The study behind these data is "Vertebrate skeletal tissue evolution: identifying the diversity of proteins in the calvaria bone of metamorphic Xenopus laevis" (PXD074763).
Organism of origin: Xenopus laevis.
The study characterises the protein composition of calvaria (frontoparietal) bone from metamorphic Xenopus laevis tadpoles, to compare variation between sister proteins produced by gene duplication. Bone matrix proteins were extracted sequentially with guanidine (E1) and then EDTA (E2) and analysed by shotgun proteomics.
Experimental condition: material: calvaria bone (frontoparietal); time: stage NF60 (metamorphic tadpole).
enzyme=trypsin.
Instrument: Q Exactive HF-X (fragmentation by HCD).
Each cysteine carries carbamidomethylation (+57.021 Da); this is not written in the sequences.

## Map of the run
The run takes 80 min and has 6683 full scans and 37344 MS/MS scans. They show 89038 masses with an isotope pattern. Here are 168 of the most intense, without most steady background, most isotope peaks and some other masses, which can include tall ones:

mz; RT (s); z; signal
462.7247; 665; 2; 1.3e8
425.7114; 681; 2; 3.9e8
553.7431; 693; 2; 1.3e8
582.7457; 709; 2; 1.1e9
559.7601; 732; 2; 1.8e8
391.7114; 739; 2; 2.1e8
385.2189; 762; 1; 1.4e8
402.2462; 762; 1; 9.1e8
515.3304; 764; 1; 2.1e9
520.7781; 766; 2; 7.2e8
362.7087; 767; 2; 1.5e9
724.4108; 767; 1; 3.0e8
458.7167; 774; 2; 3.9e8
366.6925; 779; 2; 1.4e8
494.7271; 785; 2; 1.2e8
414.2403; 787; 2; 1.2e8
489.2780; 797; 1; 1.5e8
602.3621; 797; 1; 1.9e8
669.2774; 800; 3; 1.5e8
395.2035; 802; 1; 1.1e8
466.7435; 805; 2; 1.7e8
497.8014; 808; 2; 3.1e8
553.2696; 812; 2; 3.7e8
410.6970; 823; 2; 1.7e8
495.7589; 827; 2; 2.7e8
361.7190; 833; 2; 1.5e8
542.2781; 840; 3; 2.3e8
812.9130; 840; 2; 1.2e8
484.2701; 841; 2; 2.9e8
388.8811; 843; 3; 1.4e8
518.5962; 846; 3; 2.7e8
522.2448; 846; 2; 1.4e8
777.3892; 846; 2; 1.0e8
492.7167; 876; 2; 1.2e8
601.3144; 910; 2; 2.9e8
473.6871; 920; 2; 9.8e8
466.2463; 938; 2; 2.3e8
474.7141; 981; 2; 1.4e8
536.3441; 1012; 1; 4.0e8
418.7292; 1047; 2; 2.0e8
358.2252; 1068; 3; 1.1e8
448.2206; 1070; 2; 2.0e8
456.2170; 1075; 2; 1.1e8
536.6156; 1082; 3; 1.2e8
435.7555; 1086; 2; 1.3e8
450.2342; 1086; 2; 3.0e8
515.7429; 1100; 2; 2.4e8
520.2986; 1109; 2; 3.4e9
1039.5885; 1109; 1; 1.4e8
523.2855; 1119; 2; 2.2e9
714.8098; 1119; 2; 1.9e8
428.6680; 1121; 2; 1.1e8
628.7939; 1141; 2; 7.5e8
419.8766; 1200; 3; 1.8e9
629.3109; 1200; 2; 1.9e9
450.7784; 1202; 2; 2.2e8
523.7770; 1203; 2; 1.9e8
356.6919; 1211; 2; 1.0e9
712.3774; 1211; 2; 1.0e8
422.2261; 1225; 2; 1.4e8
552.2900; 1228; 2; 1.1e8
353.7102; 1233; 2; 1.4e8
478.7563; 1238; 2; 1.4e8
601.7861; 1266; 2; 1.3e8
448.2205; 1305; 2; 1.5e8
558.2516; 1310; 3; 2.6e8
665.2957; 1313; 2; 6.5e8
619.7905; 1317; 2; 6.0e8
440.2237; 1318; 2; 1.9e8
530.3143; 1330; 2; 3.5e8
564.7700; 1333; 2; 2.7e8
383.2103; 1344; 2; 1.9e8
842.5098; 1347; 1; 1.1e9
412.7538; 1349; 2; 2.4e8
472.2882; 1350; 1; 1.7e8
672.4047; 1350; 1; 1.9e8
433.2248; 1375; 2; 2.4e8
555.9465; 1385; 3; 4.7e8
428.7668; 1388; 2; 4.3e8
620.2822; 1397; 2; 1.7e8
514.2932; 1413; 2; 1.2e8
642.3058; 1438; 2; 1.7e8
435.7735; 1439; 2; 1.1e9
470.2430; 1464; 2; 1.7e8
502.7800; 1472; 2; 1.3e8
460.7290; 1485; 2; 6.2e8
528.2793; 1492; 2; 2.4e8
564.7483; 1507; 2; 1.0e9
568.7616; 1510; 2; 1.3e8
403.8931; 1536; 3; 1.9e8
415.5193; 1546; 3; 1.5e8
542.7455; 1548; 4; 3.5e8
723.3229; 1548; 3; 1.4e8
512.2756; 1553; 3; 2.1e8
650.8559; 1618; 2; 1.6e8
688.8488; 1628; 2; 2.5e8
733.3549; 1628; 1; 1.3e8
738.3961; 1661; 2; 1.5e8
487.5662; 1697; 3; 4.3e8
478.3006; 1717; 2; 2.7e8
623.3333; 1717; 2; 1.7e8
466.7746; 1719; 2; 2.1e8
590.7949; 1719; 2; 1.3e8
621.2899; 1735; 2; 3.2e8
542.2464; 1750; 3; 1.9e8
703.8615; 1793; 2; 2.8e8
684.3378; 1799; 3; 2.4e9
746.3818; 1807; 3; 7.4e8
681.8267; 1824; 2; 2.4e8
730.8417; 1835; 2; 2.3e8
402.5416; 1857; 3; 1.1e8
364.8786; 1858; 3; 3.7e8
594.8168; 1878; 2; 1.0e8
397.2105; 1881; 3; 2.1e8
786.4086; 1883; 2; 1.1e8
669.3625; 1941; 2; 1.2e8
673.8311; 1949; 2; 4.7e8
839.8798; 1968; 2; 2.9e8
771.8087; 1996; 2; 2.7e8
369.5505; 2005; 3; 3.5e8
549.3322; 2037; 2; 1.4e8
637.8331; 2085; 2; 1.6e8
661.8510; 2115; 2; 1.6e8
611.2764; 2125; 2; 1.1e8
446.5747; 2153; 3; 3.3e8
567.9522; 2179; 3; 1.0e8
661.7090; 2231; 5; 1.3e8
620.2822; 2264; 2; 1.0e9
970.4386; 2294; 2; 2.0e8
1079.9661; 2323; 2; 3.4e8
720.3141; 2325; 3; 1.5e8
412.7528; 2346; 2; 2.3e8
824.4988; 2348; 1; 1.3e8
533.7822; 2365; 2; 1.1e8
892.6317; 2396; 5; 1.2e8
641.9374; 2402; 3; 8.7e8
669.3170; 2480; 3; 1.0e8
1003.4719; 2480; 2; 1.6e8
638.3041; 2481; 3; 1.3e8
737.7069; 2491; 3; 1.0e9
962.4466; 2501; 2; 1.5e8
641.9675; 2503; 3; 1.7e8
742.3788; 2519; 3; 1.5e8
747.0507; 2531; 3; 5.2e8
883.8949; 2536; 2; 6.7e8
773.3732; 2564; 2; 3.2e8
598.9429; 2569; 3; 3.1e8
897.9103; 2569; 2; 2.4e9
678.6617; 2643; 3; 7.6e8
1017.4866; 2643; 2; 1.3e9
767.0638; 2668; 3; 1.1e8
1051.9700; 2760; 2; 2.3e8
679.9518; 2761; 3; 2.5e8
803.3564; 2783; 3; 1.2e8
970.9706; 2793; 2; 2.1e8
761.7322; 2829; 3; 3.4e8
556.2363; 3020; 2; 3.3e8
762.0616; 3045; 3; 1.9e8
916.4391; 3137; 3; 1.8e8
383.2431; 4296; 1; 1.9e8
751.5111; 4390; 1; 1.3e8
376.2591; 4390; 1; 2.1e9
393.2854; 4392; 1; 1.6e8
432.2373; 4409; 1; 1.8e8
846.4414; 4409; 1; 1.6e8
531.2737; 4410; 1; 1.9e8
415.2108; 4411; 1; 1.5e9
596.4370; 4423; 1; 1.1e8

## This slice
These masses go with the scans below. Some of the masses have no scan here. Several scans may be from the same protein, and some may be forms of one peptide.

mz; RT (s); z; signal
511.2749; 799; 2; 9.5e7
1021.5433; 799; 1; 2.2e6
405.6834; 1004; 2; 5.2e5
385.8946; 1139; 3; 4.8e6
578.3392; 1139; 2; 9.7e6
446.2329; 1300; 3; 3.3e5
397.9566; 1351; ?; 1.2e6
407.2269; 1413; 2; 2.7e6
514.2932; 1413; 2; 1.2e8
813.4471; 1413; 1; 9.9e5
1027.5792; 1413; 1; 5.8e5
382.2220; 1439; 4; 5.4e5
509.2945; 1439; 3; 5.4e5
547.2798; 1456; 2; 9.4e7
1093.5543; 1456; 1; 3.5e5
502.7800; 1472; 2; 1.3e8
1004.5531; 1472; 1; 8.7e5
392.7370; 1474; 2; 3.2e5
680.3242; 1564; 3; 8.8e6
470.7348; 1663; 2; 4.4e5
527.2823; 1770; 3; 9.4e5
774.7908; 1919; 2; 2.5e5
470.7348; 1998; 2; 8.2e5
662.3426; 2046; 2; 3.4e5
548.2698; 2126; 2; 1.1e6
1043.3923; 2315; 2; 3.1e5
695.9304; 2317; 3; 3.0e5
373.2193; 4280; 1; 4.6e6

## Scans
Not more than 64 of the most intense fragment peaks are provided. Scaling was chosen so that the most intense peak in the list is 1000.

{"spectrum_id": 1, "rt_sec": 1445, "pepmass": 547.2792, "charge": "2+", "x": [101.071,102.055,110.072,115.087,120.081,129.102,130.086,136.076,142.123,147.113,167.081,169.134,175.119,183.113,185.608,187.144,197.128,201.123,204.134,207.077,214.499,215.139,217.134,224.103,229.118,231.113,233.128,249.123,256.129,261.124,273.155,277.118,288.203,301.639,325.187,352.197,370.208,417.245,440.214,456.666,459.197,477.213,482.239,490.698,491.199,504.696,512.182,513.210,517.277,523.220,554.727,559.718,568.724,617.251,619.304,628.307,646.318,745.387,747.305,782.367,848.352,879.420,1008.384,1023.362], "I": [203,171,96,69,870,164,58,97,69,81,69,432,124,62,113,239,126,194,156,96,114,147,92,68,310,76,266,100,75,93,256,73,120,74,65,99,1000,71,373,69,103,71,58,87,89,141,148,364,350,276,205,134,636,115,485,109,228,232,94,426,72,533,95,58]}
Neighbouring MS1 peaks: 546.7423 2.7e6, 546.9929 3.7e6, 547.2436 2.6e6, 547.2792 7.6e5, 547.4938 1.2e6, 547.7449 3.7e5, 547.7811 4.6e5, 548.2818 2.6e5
Explained peaks: imm E at 102.055, imm Y at 136.076, y1 at 175.119, a2 at 187.144, b2-18 at 197.128, b2 at 215.139, y2 at 288.203, y5-17^2+ at 301.639, y3 at 417.245, y7^2+ at 440.214, y5 at 619.304, y6 at 782.367, y7 at 879.420
Candidate peptides:
#1 LTPYSDEIR: secure
From: Apolipoprotein A-I precursor (apoa1.S, Q7SZA1)

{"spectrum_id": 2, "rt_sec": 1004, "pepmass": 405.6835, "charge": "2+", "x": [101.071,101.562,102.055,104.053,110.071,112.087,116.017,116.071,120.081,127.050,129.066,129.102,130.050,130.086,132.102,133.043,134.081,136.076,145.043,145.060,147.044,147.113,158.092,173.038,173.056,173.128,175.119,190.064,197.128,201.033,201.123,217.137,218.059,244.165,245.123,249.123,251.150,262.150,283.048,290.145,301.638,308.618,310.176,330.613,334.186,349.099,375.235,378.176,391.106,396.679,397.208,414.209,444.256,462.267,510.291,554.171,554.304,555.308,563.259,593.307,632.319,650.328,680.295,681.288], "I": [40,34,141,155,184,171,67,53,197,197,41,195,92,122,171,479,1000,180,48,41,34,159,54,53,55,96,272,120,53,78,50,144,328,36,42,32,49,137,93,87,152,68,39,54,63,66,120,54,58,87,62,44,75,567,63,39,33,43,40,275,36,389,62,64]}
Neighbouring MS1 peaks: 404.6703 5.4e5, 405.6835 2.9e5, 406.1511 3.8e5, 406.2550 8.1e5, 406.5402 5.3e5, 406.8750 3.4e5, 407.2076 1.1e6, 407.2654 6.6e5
Explained peaks: imm M at 104.053, imm R-17 at 112.087, a1 at 133.043, y1-17 at 158.092, y1 at 175.119, a2 at 190.064, b2 at 218.059, y2-17 at 245.123, y2 at 262.150, b3 at 349.099, y3 at 375.235, prec-18^2+ at 396.679, y4-18 at 444.256, y4 at 462.267, y5 at 593.307, y6-18 at 632.319, y6 at 650.328
Candidate peptides:
#1 CGMSLSR: secure
From: Growth arrest-specific protein 1 (gas1.L, A0A1L8HYD8)

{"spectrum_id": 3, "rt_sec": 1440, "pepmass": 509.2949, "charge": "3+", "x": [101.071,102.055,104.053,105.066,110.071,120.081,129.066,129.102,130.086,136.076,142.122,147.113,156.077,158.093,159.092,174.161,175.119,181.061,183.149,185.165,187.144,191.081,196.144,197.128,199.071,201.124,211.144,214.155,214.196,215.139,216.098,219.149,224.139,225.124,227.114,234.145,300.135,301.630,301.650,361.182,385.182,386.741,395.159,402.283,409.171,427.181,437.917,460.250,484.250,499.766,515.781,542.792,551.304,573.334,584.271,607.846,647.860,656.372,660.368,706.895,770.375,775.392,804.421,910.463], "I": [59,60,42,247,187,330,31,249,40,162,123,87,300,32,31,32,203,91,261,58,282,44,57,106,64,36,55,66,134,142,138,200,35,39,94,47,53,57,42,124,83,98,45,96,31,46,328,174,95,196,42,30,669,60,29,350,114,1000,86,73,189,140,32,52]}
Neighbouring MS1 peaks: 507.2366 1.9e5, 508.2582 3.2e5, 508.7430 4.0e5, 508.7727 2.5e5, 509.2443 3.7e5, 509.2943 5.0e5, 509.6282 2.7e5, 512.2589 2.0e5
Explained peaks: imm E at 102.055, y1-17 at 158.093, y1 at 175.119, a2 at 187.144, b2-18 at 197.128, b2 at 215.139, y6^2+ at 386.741, y3 at 402.283, y11^3+ at 437.917, y8^2+ at 515.781, y9-17^2+ at 542.792, y9^2+ at 551.304, y10^2+ at 607.846, y11-17^2+ at 647.860, y11^2+ at 656.372, y12^2+ at 706.895
Candidate peptides:
#1 ITPIAEEVRDKVR: secure
From: Apolipoprotein A-I precursor (apoa1.S, Q7SZA1)

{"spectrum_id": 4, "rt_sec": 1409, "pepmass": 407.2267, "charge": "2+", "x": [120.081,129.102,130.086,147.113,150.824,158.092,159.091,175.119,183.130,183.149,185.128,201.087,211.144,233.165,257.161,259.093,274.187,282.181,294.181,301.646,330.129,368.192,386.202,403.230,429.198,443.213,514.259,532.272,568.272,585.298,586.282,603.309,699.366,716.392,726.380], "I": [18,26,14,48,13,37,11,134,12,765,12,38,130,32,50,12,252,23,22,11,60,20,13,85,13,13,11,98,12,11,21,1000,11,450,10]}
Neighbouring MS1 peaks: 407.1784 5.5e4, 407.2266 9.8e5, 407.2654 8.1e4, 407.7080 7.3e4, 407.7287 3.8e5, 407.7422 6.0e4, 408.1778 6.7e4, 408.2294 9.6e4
Explained peaks: y1-17 at 158.092, y1 at 175.119, a2 at 183.149, IA internal at 185.128, AE internal at 201.087, b2 at 211.144, y2-17 at 257.161, EE internal at 259.093, y2 at 274.187, b3 at 282.181, AEE internal at 330.129, y3-17 at 386.202, y3 at 403.230, AEEV internal at 429.198, IAEE internal at 443.213, y4-18 at 514.259, y4 at 532.272, y5-18 at 585.298, y5-17 at 586.282, y5 at 603.309, y6-17 at 699.366, y6 at 716.392
Candidate peptides:
#1 PIAEEVR: secure
From: Apolipoprotein A-I precursor (apoa1.S, Q7SZA1)

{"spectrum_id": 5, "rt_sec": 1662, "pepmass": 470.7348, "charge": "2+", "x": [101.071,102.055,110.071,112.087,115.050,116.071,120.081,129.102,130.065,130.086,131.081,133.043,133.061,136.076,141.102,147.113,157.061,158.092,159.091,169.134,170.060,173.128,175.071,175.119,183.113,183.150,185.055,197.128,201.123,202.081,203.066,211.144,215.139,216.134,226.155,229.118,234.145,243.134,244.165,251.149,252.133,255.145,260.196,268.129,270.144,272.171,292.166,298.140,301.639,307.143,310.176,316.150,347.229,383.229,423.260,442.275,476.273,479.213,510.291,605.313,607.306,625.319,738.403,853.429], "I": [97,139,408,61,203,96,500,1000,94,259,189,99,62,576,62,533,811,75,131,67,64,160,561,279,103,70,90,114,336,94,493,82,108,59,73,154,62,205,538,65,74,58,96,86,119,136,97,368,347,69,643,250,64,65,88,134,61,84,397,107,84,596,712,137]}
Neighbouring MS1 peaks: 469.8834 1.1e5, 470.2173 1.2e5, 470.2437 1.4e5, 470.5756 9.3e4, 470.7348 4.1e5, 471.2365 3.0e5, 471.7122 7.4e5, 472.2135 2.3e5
Explained peaks: y1-18 at 129.102, y1-17 at 130.086, imm Y at 136.076, y1 at 147.113, SL-28 internal at 173.128, a2 at 175.071, SL-18 internal at 183.113, b2-18 at 185.055, SL internal at 201.123, b2 at 203.066, N[Deamidated]L internal at 229.118, y2-18 at 292.166, b3-18 at 298.140, y2 at 310.176, b3 at 316.150, y3 at 423.260, DSLY internal at 479.213, y4 at 510.291, y5-18 at 607.306, y5 at 625.319, y6 at 738.403, y7 at 853.429
Candidate peptides:
#1 SN[Deamidated]LDSLYK: secure
From: Apolipoprotein A-I precursor (apoa1.S, Q7SZA1)

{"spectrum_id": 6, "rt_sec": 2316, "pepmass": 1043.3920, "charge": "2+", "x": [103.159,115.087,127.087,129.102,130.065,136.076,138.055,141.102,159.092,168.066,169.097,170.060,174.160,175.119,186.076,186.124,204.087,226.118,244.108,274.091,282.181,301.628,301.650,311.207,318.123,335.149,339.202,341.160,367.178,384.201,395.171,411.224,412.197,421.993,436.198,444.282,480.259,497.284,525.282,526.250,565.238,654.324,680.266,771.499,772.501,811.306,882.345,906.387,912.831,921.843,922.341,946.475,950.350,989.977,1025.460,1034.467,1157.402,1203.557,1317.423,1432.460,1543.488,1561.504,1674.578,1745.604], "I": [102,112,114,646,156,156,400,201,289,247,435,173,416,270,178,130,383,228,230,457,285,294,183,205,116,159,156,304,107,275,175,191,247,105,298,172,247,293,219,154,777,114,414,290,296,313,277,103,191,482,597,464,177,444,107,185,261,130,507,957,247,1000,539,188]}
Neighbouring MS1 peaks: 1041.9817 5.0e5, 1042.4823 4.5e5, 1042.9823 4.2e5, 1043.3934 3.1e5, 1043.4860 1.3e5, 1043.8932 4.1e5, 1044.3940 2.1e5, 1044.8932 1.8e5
Explained peaks: PA-28 internal at 141.102, imm W at 159.092, PA internal at 169.097, y1 at 175.119, GPA internal at 226.118, b2 at 244.108, PAL internal at 282.181, y2-17 at 318.123, y2 at 335.149, GPAL internal at 339.202, b3 at 341.160, a4 at 384.201, PALE internal at 411.224, b4 at 412.197, y3 at 436.198, a5 at 497.284, b5 at 525.282, PALED internal at 526.250, y4 at 565.238, b6 at 654.324, y5 at 680.266, y6 at 811.306, y7 at 882.345, y15-18^2+ at 912.831, y15^2+ at 921.843, y15^2+ iso1 at 922.341, y16^2+ at 950.350, y9 at 1157.402, y10 at 1317.423, y11 at 1432.460, y12-18 at 1543.488, y12 at 1561.504, y13 at 1674.578
Candidate peptides:
#1 WGPALEDCDCAMDETCR: secure
From: Growth arrest-specific protein 1 (gas1.L, A0A1L8HYD8)

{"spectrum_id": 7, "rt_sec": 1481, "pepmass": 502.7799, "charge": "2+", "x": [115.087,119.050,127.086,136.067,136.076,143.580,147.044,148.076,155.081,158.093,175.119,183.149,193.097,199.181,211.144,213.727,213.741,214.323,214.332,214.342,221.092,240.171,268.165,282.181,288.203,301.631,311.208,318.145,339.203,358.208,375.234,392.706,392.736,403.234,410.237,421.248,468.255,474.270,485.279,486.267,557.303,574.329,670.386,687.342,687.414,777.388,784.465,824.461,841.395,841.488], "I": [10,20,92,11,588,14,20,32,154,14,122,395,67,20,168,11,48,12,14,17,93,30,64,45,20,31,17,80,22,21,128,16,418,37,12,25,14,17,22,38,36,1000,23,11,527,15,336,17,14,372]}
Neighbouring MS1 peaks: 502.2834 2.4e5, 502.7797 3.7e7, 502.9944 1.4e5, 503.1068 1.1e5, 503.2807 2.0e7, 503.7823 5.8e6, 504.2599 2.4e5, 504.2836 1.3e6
Explained peaks: GP-28 internal at 127.086, imm Y at 136.076, GP internal at 155.081, y1-17 at 158.093, y1 at 175.119, PL-28 internal at 183.149, a2 at 193.097, PL internal at 211.144, b2 at 221.092, GPL internal at 268.165, PLA internal at 282.181, y2 at 288.203, b3 at 318.145, GPLA internal at 339.203, y3-17 at 358.208, y3 at 375.234, y7^2+ at 392.736, PLAQ internal at 410.237, y8^2+ at 421.248, y4-18 at 485.279, y4-17 at 486.267, y5-17 at 557.303, y5 at 574.329, y6-17 at 670.386, y6 at 687.414, y7 at 784.465, y8-17 at 824.461, y8 at 841.488
Candidate peptides:
#1 YGPLAQSIR: secure
From: Apolipoprotein A-I precursor (apoa1.S, Q7SZA1)

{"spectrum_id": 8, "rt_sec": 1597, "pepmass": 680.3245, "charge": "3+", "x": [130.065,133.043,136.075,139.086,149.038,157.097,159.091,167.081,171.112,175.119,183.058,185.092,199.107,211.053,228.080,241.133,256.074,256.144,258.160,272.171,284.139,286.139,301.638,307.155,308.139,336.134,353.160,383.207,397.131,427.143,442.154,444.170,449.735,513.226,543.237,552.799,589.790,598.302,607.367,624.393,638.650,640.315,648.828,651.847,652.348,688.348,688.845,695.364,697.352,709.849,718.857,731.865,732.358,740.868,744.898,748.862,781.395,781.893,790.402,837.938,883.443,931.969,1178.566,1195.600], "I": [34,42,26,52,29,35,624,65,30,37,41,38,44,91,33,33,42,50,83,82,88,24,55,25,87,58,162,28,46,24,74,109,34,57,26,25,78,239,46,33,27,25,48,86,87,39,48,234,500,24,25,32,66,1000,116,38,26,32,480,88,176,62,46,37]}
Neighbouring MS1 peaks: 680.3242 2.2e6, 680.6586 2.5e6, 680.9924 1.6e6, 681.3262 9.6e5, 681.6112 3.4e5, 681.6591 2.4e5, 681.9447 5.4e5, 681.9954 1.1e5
Explained peaks: no ion series assigned
Candidate peptides: unknown

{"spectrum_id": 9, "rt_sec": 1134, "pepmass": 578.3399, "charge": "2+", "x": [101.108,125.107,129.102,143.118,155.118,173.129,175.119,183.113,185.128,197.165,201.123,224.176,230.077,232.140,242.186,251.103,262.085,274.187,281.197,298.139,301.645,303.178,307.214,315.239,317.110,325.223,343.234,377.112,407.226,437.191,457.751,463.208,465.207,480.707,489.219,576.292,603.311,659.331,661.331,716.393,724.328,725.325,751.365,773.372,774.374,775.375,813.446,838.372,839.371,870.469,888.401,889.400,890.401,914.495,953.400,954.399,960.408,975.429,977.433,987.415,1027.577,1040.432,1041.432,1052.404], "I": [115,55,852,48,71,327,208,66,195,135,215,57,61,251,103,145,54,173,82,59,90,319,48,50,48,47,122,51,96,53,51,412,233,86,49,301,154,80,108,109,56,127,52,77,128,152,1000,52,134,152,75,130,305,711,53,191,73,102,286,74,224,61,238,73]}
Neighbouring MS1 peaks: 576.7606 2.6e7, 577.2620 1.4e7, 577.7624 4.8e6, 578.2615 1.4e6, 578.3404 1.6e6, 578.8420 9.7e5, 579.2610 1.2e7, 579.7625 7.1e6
Relative to scan 4, this peptide measures about 342.23 Da heavier. Shared peaks include that scan's y1, y2, y5 and y6.
Explained peaks: a1 at 101.108, y1 at 175.119, b2-18 at 224.176, b2 at 242.186, y2 at 274.187, a3 at 315.239, b3-18 at 325.223, b3 at 343.234, y7^2+ at 407.226, y8^2+ at 457.751, y5 at 603.311, y6 at 716.393, y7 at 813.446, y8 at 914.495, y9 at 1027.577
Candidate peptides:
#1 KITPIAEEVR: secure
From: Apolipoprotein A-I precursor (apoa1.S, Q7SZA1)

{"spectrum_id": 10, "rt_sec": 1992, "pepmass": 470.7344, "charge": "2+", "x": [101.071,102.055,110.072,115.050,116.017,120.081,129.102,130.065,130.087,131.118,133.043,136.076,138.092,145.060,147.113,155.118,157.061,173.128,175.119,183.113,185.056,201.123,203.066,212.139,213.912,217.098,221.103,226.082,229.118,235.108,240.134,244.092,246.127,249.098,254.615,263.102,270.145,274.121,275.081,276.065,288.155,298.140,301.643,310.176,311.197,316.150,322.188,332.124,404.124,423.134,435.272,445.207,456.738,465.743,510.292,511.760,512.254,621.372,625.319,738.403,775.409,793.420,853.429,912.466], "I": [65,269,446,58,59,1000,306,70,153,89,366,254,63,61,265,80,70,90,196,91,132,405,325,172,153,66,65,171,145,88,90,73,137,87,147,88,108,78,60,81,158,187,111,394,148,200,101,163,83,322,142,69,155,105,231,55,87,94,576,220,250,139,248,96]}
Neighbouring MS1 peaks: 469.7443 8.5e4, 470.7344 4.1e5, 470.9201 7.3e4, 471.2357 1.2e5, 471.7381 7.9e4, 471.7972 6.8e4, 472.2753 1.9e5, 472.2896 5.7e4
The same precursor as scan 5, but 6 min later. Recurring here: scan 5's b2, b3, y1, y2, y4, y5, y6 and y7.
Explained peaks: y1-18 at 129.102, y1-17 at 130.087, imm Y at 136.076, y1 at 147.113, b2-18 at 185.056, b2 at 203.066, a3 at 288.155, b3-18 at 298.140, y2 at 310.176, b3 at 316.150, y4 at 510.292, y5 at 625.319, y6 at 738.403, y7 at 853.429
Candidate peptides:
#1 SN[Deamidated]LDSLYK: secure
From: Apolipoprotein A-I precursor (apoa1.S, Q7SZA1)

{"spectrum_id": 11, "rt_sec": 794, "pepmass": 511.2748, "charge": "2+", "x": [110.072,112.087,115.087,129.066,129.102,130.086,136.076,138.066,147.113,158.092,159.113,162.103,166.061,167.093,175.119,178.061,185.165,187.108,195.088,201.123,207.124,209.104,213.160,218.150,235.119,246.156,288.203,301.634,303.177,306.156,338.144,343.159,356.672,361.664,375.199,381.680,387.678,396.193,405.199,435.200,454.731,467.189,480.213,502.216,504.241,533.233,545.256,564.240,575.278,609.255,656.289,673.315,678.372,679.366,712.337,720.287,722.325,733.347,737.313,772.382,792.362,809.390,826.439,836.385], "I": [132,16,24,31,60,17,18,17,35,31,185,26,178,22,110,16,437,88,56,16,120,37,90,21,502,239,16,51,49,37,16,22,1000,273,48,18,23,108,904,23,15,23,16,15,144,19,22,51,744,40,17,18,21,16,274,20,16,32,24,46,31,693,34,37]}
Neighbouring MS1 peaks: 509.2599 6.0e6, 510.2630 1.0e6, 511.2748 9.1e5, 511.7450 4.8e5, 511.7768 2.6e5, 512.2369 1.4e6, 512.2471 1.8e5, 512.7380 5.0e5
Explained peaks: imm H at 110.072, imm R-17 at 112.087, y1-17 at 158.092, y1 at 175.119, a2 at 185.165, PH-28 internal at 207.124, HA internal at 209.104, b2 at 213.160, PH internal at 235.119, y2 at 246.156, PHA internal at 306.156, HAE internal at 338.144, y6^2+ at 356.672, y3 at 375.199, y7-18^2+ at 396.193, y7^2+ at 405.199, PHAE internal at 435.200, y8^2+ at 454.731, HAEE internal at 467.189, y4 at 504.241, PHAEE internal at 564.240, y5 at 575.278, y6 at 712.337, y7-17 at 792.362, y7 at 809.390
Candidate peptides:
#1 LVPHAEEAR: secure
From: Apolipoprotein A-I precursor (apoa1.S, Q7SZA1)
Likely interfering peptide: SVVQEM[Oxidation]DAK, 2+, precursor 511.74. Ions: y1 at 147.113, b2 at 187.108, y2 at 218.150, y4 at 480.213, y5 at 609.255, y6 at 737.313, y7 at 836.385

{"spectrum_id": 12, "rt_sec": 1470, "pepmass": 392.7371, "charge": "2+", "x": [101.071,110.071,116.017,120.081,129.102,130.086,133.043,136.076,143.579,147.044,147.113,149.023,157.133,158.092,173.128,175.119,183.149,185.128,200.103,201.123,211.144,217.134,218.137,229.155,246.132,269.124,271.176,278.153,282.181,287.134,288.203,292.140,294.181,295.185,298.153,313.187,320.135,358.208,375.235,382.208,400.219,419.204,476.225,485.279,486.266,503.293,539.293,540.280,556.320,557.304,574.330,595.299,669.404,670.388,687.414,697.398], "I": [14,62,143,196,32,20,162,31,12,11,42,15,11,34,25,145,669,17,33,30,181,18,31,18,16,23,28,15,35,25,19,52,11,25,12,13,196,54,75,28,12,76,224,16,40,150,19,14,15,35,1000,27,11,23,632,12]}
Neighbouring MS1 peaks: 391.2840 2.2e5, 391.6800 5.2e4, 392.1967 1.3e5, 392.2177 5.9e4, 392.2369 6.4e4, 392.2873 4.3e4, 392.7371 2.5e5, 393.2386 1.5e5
Compared with scan 7, the neutral mass is about 220.09 Da lighter. The two peak together, so the shorter may have broken off the longer in the ion source. Recurring here: that scan's y1, y2, y3, y5 and y6.
Explained peaks: imm Q at 101.071, LA-28 internal at 157.133, y1-17 at 158.092, SI-28 internal at 173.128, y1 at 175.119, a2 at 183.149, LA internal at 185.128, AQ internal at 200.103, SI internal at 201.123, b2 at 211.144, AQS-18 internal at 269.124, y2-17 at 271.176, b3 at 282.181, AQS internal at 287.134, y2 at 288.203, LAQ internal at 313.187, y3-17 at 358.208, y3 at 375.235, LAQS internal at 400.219, y4-18 at 485.279, y4-17 at 486.266, y4 at 503.293, y5-18 at 556.320, y5-17 at 557.304, y5 at 574.330, y6-18 at 669.404, y6-17 at 670.388, y6 at 687.414
Candidate peptides:
#1 PLAQSIR: secure
From: Apolipoprotein A-I precursor (apoa1.S, Q7SZA1)

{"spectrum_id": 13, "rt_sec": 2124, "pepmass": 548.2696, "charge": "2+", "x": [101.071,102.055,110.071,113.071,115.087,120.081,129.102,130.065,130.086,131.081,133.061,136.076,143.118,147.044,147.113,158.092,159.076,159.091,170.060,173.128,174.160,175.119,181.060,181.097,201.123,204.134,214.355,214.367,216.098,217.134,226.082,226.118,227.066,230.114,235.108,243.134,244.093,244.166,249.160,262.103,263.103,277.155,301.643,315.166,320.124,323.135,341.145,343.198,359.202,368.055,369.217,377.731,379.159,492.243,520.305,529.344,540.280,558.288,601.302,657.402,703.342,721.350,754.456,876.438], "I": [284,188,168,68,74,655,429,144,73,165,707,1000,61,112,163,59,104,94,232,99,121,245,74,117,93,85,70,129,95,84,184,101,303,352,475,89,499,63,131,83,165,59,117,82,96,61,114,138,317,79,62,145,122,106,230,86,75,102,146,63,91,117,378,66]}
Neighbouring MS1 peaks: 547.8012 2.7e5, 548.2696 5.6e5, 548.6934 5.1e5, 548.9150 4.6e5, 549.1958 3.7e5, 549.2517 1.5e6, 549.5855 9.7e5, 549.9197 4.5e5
Explained peaks: imm Q at 101.071, imm E at 102.055, y1 at 133.061, imm Y at 136.076, b2 at 230.114, y2-18 at 244.093, y2 at 262.103, b3 at 343.198, SQY internal at 379.159, LSQY internal at 492.243, b5-18 at 540.280, b5 at 558.288, b6-18 at 703.342, b6 at 721.350
Candidate peptides:
#1 TQLSQYIEN: secure
From: Apolipoprotein A-I precursor (apoa1.S, Q7SZA1)

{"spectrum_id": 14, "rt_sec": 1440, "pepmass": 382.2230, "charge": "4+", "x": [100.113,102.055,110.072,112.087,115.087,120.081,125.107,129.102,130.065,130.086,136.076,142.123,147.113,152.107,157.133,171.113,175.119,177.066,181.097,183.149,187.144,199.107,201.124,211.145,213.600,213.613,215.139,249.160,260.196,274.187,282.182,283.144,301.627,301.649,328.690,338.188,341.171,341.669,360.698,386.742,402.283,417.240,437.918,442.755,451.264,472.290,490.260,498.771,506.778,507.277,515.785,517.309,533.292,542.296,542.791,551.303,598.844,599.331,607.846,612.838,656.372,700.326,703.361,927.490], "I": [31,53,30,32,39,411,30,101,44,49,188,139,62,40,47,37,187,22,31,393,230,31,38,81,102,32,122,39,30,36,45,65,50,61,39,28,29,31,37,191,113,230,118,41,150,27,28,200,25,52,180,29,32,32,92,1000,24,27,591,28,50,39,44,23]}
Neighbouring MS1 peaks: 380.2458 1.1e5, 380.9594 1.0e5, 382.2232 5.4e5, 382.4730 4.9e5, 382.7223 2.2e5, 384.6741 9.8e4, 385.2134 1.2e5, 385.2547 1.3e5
Same neutral mass as scan 3, at another charge and at about the same time. Recurring here: that scan's y1, y3, y6^2+, y8^2+, y9^2+, y10^2+, y11^2+ and y11^3+.
Explained peaks: imm E at 102.055, imm R-17 at 112.087, TP-28 internal at 171.113, y1 at 175.119, TP-18 internal at 181.097, PI-28 internal at 183.149, a2 at 187.144, TP internal at 199.107, PI internal at 211.145, b2 at 215.139, y2 at 274.187, PIA internal at 282.182, y11^4+ at 328.690, y6^2+ at 386.742, y3 at 402.283, y11^3+ at 437.918, y7-17^2+ at 442.755, y7^2+ at 451.264, y8-18^2+ at 506.778, y8-17^2+ at 507.277, y8^2+ at 515.785, y4 at 517.309, y9-18^2+ at 542.296, y9-17^2+ at 542.791, y9^2+ at 551.303, y10-18^2+ at 598.844, y10-17^2+ at 599.331, y10^2+ at 607.846, y11^2+ at 656.372
Candidate peptides:
#1 ITPIAEEVRDKVR: secure
From: Apolipoprotein A-I precursor (apoa1.S, Q7SZA1)

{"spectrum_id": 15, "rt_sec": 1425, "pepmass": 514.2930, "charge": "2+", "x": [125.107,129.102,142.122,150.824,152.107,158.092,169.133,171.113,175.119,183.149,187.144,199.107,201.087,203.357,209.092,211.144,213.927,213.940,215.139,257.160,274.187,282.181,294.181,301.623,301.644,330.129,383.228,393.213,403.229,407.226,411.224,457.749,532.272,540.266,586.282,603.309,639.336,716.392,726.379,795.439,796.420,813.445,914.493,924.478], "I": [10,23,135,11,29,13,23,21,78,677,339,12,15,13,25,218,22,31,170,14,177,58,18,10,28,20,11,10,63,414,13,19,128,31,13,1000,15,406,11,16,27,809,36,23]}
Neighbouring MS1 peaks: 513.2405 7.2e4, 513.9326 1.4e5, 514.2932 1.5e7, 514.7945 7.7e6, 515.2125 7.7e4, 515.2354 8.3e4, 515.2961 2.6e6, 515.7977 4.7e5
Relative to scan 9, the neutral mass is about 128.09 Da lighter. The peaks in common include that scan's y1, y2, y5, y6, y7, y7^2+, y8 and y8^2+. Shifted by that mass: that scan's b3 to 215.139 (b2 here).
Explained peaks: y1-17 at 158.092, TP-28 internal at 171.113, y1 at 175.119, PI-28 internal at 183.149, a2 at 187.144, TP internal at 199.107, AE internal at 201.087, PI internal at 211.144, b2 at 215.139, y2-17 at 257.160, y2 at 274.187, PIA internal at 282.181, b3-18 at 294.181, AEE internal at 330.129, TPIA internal at 383.228, y3 at 403.229, y7^2+ at 407.226, PIAE internal at 411.224, y8^2+ at 457.749, y4 at 532.272, PIAEE internal at 540.266, y5-17 at 586.282, y5 at 603.309, PIAEEV internal at 639.336, y6 at 716.392, y7-18 at 795.439, y7-17 at 796.420, y7 at 813.445, y8 at 914.493
Candidate peptides:
#1 ITPIAEEVR: secure
From: Apolipoprotein A-I precursor (apoa1.S, Q7SZA1)

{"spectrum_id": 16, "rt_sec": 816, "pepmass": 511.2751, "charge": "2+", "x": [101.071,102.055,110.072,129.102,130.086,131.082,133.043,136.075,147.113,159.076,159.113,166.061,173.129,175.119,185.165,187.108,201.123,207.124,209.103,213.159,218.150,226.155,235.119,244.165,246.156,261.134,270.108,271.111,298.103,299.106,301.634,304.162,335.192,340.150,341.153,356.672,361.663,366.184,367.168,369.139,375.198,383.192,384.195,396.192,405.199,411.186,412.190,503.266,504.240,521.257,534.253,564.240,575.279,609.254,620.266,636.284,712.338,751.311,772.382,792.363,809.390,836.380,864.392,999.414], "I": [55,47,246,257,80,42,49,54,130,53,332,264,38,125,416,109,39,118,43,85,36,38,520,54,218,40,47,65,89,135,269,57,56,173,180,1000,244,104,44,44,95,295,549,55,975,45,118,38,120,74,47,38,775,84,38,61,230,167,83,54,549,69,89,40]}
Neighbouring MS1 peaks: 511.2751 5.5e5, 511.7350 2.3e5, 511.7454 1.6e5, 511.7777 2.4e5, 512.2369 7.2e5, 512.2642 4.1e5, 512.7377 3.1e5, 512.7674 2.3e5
Same precursor as scan 11 and at about the same time. Shared peaks include scan 11's y2, y3, y4, y5, y6, y6^2+, y7 and y7^2+.
Explained peaks: imm E at 102.055, imm H at 110.072, y1 at 175.119, a2 at 185.165, PH-28 internal at 207.124, HA internal at 209.103, b2 at 213.159, PH internal at 235.119, y2 at 246.156, y6^2+ at 356.672, y3 at 375.198, y7-18^2+ at 396.192, y7^2+ at 405.199, y4 at 504.240, PHAEE internal at 564.240, y5 at 575.279, y6 at 712.338, y7-17 at 792.363, y7 at 809.390
Candidate peptides:
#1 LVPHAEEAR: secure
From: Apolipoprotein A-I precursor (apoa1.S, Q7SZA1)

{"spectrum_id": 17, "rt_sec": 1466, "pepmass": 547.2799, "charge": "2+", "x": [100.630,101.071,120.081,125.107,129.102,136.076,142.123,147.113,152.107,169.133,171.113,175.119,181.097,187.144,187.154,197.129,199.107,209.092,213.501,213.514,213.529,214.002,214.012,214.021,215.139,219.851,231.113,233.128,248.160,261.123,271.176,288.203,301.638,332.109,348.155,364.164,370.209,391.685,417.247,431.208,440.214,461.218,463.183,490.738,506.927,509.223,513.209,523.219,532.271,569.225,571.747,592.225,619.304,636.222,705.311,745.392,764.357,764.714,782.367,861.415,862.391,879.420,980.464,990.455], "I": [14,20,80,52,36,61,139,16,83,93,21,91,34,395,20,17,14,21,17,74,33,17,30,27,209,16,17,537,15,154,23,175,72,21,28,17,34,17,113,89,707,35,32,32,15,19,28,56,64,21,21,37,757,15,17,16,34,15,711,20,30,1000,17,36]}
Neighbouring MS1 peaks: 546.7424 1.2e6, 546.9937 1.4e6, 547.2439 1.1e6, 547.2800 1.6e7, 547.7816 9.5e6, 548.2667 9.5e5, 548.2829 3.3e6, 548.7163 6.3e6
Same precursor as scan 1 and at about the same time. Shared peaks include scan 1's b2, y1, y2, y3, y5, y6, y7 and y7^2+.
Explained peaks: imm Y at 136.076, TP-28 internal at 171.113, y1 at 175.119, TP-18 internal at 181.097, a2 at 187.144, b2-18 at 197.129, TP internal at 199.107, b2 at 215.139, PY-28 internal at 233.128, PY internal at 261.123, y2-17 at 271.176, y2 at 288.203, SDE internal at 332.109, PYS internal at 348.155, y6^2+ at 391.685, y3 at 417.247, y7-18^2+ at 431.208, y7^2+ at 440.214, PYSD internal at 463.183, y8^2+ at 490.738, y4 at 532.271, PYSDE internal at 592.225, y5 at 619.304, PYSDEI internal at 705.311, y6-18 at 764.357, y6 at 782.367, y7-18 at 861.415, y7-17 at 862.391, y7 at 879.420, y8 at 980.464
Candidate peptides:
#1 LTPYSDEIR: secure
From: Apolipoprotein A-I precursor (apoa1.S, Q7SZA1)

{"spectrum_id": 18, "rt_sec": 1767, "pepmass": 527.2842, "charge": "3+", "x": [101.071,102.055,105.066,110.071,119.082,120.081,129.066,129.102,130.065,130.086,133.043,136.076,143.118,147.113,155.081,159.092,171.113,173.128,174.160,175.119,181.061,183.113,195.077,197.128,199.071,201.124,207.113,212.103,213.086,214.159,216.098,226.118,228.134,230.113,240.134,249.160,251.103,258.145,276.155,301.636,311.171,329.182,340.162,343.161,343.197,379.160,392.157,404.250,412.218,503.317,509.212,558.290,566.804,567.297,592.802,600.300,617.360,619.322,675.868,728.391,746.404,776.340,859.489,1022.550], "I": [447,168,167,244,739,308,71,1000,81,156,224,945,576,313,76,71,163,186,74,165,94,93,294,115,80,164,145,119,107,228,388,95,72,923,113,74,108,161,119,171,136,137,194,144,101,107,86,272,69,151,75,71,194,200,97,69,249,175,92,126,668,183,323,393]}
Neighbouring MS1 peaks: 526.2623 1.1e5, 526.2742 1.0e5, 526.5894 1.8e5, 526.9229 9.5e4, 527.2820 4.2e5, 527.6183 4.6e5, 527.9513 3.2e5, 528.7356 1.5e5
Compared with scan 13, this peptide measures about 484.31 Da heavier. Recurring here: that scan's b2, b3 and b5. Shifted by that mass: scan 13's y1 to 617.360 (y5 here), y2 to 746.404 (y6 here).
Explained peaks: imm Q at 101.071, imm E at 102.055, y1-18 at 129.102, y1-17 at 130.086, imm Y at 136.076, y1 at 147.113, LS-28 internal at 173.128, LS-18 internal at 183.113, LS internal at 201.124, b2-18 at 212.103, b2-17 at 213.086, SQ internal at 216.098, b2 at 230.113, y2-18 at 258.145, y2 at 276.155, QLS-18 internal at 311.171, QLS internal at 329.182, ENV internal at 343.161, b3 at 343.197, SQY internal at 379.160, y3 at 404.250, b4-18 at 412.218, y4 at 503.317, b5 at 558.290, y9-18^2+ at 566.804, y9-17^2+ at 567.297, y5 at 617.360, y10^2+ at 619.322, y11^2+ at 675.868, y6-18 at 728.391, y6 at 746.404, y7 at 859.489, y8 at 1022.550
Candidate peptides:
#1 TQLSQYIENVKEK: secure
From: Apolipoprotein A-I precursor (apoa1.S, Q7SZA1)

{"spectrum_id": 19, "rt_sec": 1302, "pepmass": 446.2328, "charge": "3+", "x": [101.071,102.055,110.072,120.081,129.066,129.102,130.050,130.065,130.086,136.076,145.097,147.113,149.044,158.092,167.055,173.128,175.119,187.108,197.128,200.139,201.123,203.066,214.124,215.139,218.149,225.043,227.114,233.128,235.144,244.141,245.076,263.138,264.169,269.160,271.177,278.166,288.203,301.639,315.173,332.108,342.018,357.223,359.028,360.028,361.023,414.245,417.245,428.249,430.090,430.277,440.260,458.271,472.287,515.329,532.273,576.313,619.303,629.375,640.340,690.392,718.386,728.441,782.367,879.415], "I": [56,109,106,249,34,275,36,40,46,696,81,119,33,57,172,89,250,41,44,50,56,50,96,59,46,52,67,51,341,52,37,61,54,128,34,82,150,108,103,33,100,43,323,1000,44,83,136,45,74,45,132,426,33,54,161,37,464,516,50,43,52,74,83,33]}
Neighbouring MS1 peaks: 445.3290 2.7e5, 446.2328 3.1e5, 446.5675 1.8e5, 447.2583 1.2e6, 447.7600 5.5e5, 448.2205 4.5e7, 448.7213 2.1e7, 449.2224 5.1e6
Compared with scan 17, the neutral mass is about 243.13 Da heavier. The peaks in common include that scan's y1, y2, y3, y4, y5, y6 and y7. Shifted by that mass: that scan's b2 to 458.271 (b4 here).
Explained peaks: imm E at 102.055, imm Y at 136.076, y1-17 at 158.092, y1 at 175.119, b2-17 at 227.114, b2 at 244.141, b5-18^2+ at 269.160, y2-17 at 271.177, b5^2+ at 278.166, y2 at 288.203, y5-17^2+ at 301.639, SDE internal at 332.108, b3 at 357.223, y3 at 417.245, a4 at 430.277, b4-18 at 440.260, b4 at 458.271, y4 at 532.273, y5 at 619.303, a6 at 690.392, b6 at 718.386, y6 at 782.367, y7 at 879.415
Candidate peptides:
#1 SRLTPYSDEIR: secure
From: Apolipoprotein A-I precursor (apoa1.S, Q7SZA1)

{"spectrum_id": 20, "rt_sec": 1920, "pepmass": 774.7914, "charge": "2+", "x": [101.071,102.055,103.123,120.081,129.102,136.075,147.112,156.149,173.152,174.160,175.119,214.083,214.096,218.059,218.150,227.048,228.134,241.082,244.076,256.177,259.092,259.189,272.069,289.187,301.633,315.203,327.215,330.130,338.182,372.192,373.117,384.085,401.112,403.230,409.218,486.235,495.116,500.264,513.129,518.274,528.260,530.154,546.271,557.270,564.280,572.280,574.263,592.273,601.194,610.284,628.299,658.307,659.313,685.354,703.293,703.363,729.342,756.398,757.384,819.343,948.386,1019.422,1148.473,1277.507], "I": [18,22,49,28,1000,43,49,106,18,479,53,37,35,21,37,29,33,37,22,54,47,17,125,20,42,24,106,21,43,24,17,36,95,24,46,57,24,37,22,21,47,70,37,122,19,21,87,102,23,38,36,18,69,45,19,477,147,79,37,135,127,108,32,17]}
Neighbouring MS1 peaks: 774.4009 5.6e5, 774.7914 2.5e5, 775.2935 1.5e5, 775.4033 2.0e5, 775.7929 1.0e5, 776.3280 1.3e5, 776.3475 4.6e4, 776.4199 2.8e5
Explained peaks: imm E at 102.055, imm Y at 136.075, y1 at 175.119, a2 at 244.076, b2 at 272.069, EEA internal at 330.130, y2 at 338.182, a3 at 373.117, b3-17 at 384.085, b3 at 401.112, y3 at 409.218, b4-17 at 513.129, b4 at 530.154, y4 at 572.280, b5 at 601.194, y5 at 659.313, y6 at 819.343, y7 at 948.386, y8 at 1019.422, y9 at 1148.473, y10 at 1277.507
Candidate peptides:
#1 CQ[Ammonia-loss]EEAECSYAYR: probable
From: Growth arrest-specific protein 1 (gas1.L, A0A1L8HYD8)

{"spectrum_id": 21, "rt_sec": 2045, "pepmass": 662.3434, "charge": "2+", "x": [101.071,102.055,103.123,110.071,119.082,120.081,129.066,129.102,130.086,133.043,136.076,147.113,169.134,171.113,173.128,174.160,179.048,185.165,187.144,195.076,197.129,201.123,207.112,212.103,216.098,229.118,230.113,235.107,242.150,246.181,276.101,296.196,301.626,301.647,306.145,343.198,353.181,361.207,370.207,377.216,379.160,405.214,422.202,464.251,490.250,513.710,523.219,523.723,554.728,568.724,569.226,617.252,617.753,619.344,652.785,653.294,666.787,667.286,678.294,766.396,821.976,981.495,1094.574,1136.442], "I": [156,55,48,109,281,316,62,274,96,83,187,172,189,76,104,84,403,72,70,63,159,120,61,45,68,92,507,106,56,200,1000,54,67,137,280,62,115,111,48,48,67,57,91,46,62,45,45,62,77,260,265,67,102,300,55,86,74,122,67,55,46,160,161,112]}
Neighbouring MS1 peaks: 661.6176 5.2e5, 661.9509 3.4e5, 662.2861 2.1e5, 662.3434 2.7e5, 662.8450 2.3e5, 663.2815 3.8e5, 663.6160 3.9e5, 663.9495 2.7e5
Compared with scan 13, this peptide measures about 228.15 Da heavier. Recurring here: scan 13's b2 and b3. Moved by the same mass: that scan's y1 to 361.207 (y3 here), y2 to 490.250 (y4 here).
Explained peaks: imm Q at 101.071, imm E at 102.055, y1-18 at 129.102, y1-17 at 130.086, imm Y at 136.076, y1 at 147.113, b2-18 at 212.103, b2 at 230.113, y2 at 246.181, b3 at 343.198, y3 at 361.207, SQY internal at 379.160, QYI internal at 405.214, y4 at 490.250, y6 at 766.396, y8 at 981.495, y9 at 1094.574
Candidate peptides:
#1 TQLSQYIEN[Deamidated]VK: secure
From: Apolipoprotein A-I precursor (apoa1.S, Q7SZA1)

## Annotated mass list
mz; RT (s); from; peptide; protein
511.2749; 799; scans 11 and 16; LVPHAEEAR; apoa1.S
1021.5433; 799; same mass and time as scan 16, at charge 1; LVPHAEEAR; apoa1.S
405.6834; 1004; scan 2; CGMSLSR; gas1.L
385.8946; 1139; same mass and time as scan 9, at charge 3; KITPIAEEVR; apoa1.S
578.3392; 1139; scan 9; KITPIAEEVR; apoa1.S
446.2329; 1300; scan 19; SRLTPYSDEIR; apoa1.S
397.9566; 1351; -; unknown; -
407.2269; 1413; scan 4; PIAEEVR; apoa1.S
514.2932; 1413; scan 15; ITPIAEEVR; apoa1.S
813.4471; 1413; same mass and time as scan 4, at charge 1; PIAEEVR; apoa1.S
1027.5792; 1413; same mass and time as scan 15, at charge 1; ITPIAEEVR; apoa1.S
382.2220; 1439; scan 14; ITPIAEEVRDKVR; apoa1.S
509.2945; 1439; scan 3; ITPIAEEVRDKVR; apoa1.S
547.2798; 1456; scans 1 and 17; LTPYSDEIR; apoa1.S
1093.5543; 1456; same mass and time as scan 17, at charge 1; LTPYSDEIR; apoa1.S
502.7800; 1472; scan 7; YGPLAQSIR; apoa1.S
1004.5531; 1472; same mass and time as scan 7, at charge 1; YGPLAQSIR; apoa1.S
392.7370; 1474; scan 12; PLAQSIR; apoa1.S
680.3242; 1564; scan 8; unknown; -
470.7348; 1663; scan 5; SN[Deamidated]LDSLYK; apoa1.S
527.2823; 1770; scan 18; TQLSQYIENVKEK; apoa1.S
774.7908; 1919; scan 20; CQ[Ammonia-loss]EEAECSYAYR; gas1.L
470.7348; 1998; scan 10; SN[Deamidated]LDSLYK; apoa1.S
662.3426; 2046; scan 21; TQLSQYIEN[Deamidated]VK; apoa1.S
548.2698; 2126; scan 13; TQLSQYIEN; apoa1.S
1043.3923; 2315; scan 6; WGPALEDCDCAMDETCR; gas1.L
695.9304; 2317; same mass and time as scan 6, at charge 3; WGPALEDCDCAMDETCR; gas1.L
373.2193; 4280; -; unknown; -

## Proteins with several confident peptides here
- Scans 1, 3, 4, 5, 7, 9, 10, 11, 12, 13, 14, 15, 16, 17, 18, 19 and 21: 13 peptides of Apolipoprotein A-I precursor (apoa1.S, Q7SZA1). These scans cover residues 148-169, 177-187, 210-231 and 234-242 of its 260 residues.
- Scans 2, 6 and 20: 3 peptides of Growth arrest-specific protein 1 (gas1.L, A0A1L8HYD8). These scans cover residues 32-43, 87-103 and 147-153 of its 284 residues.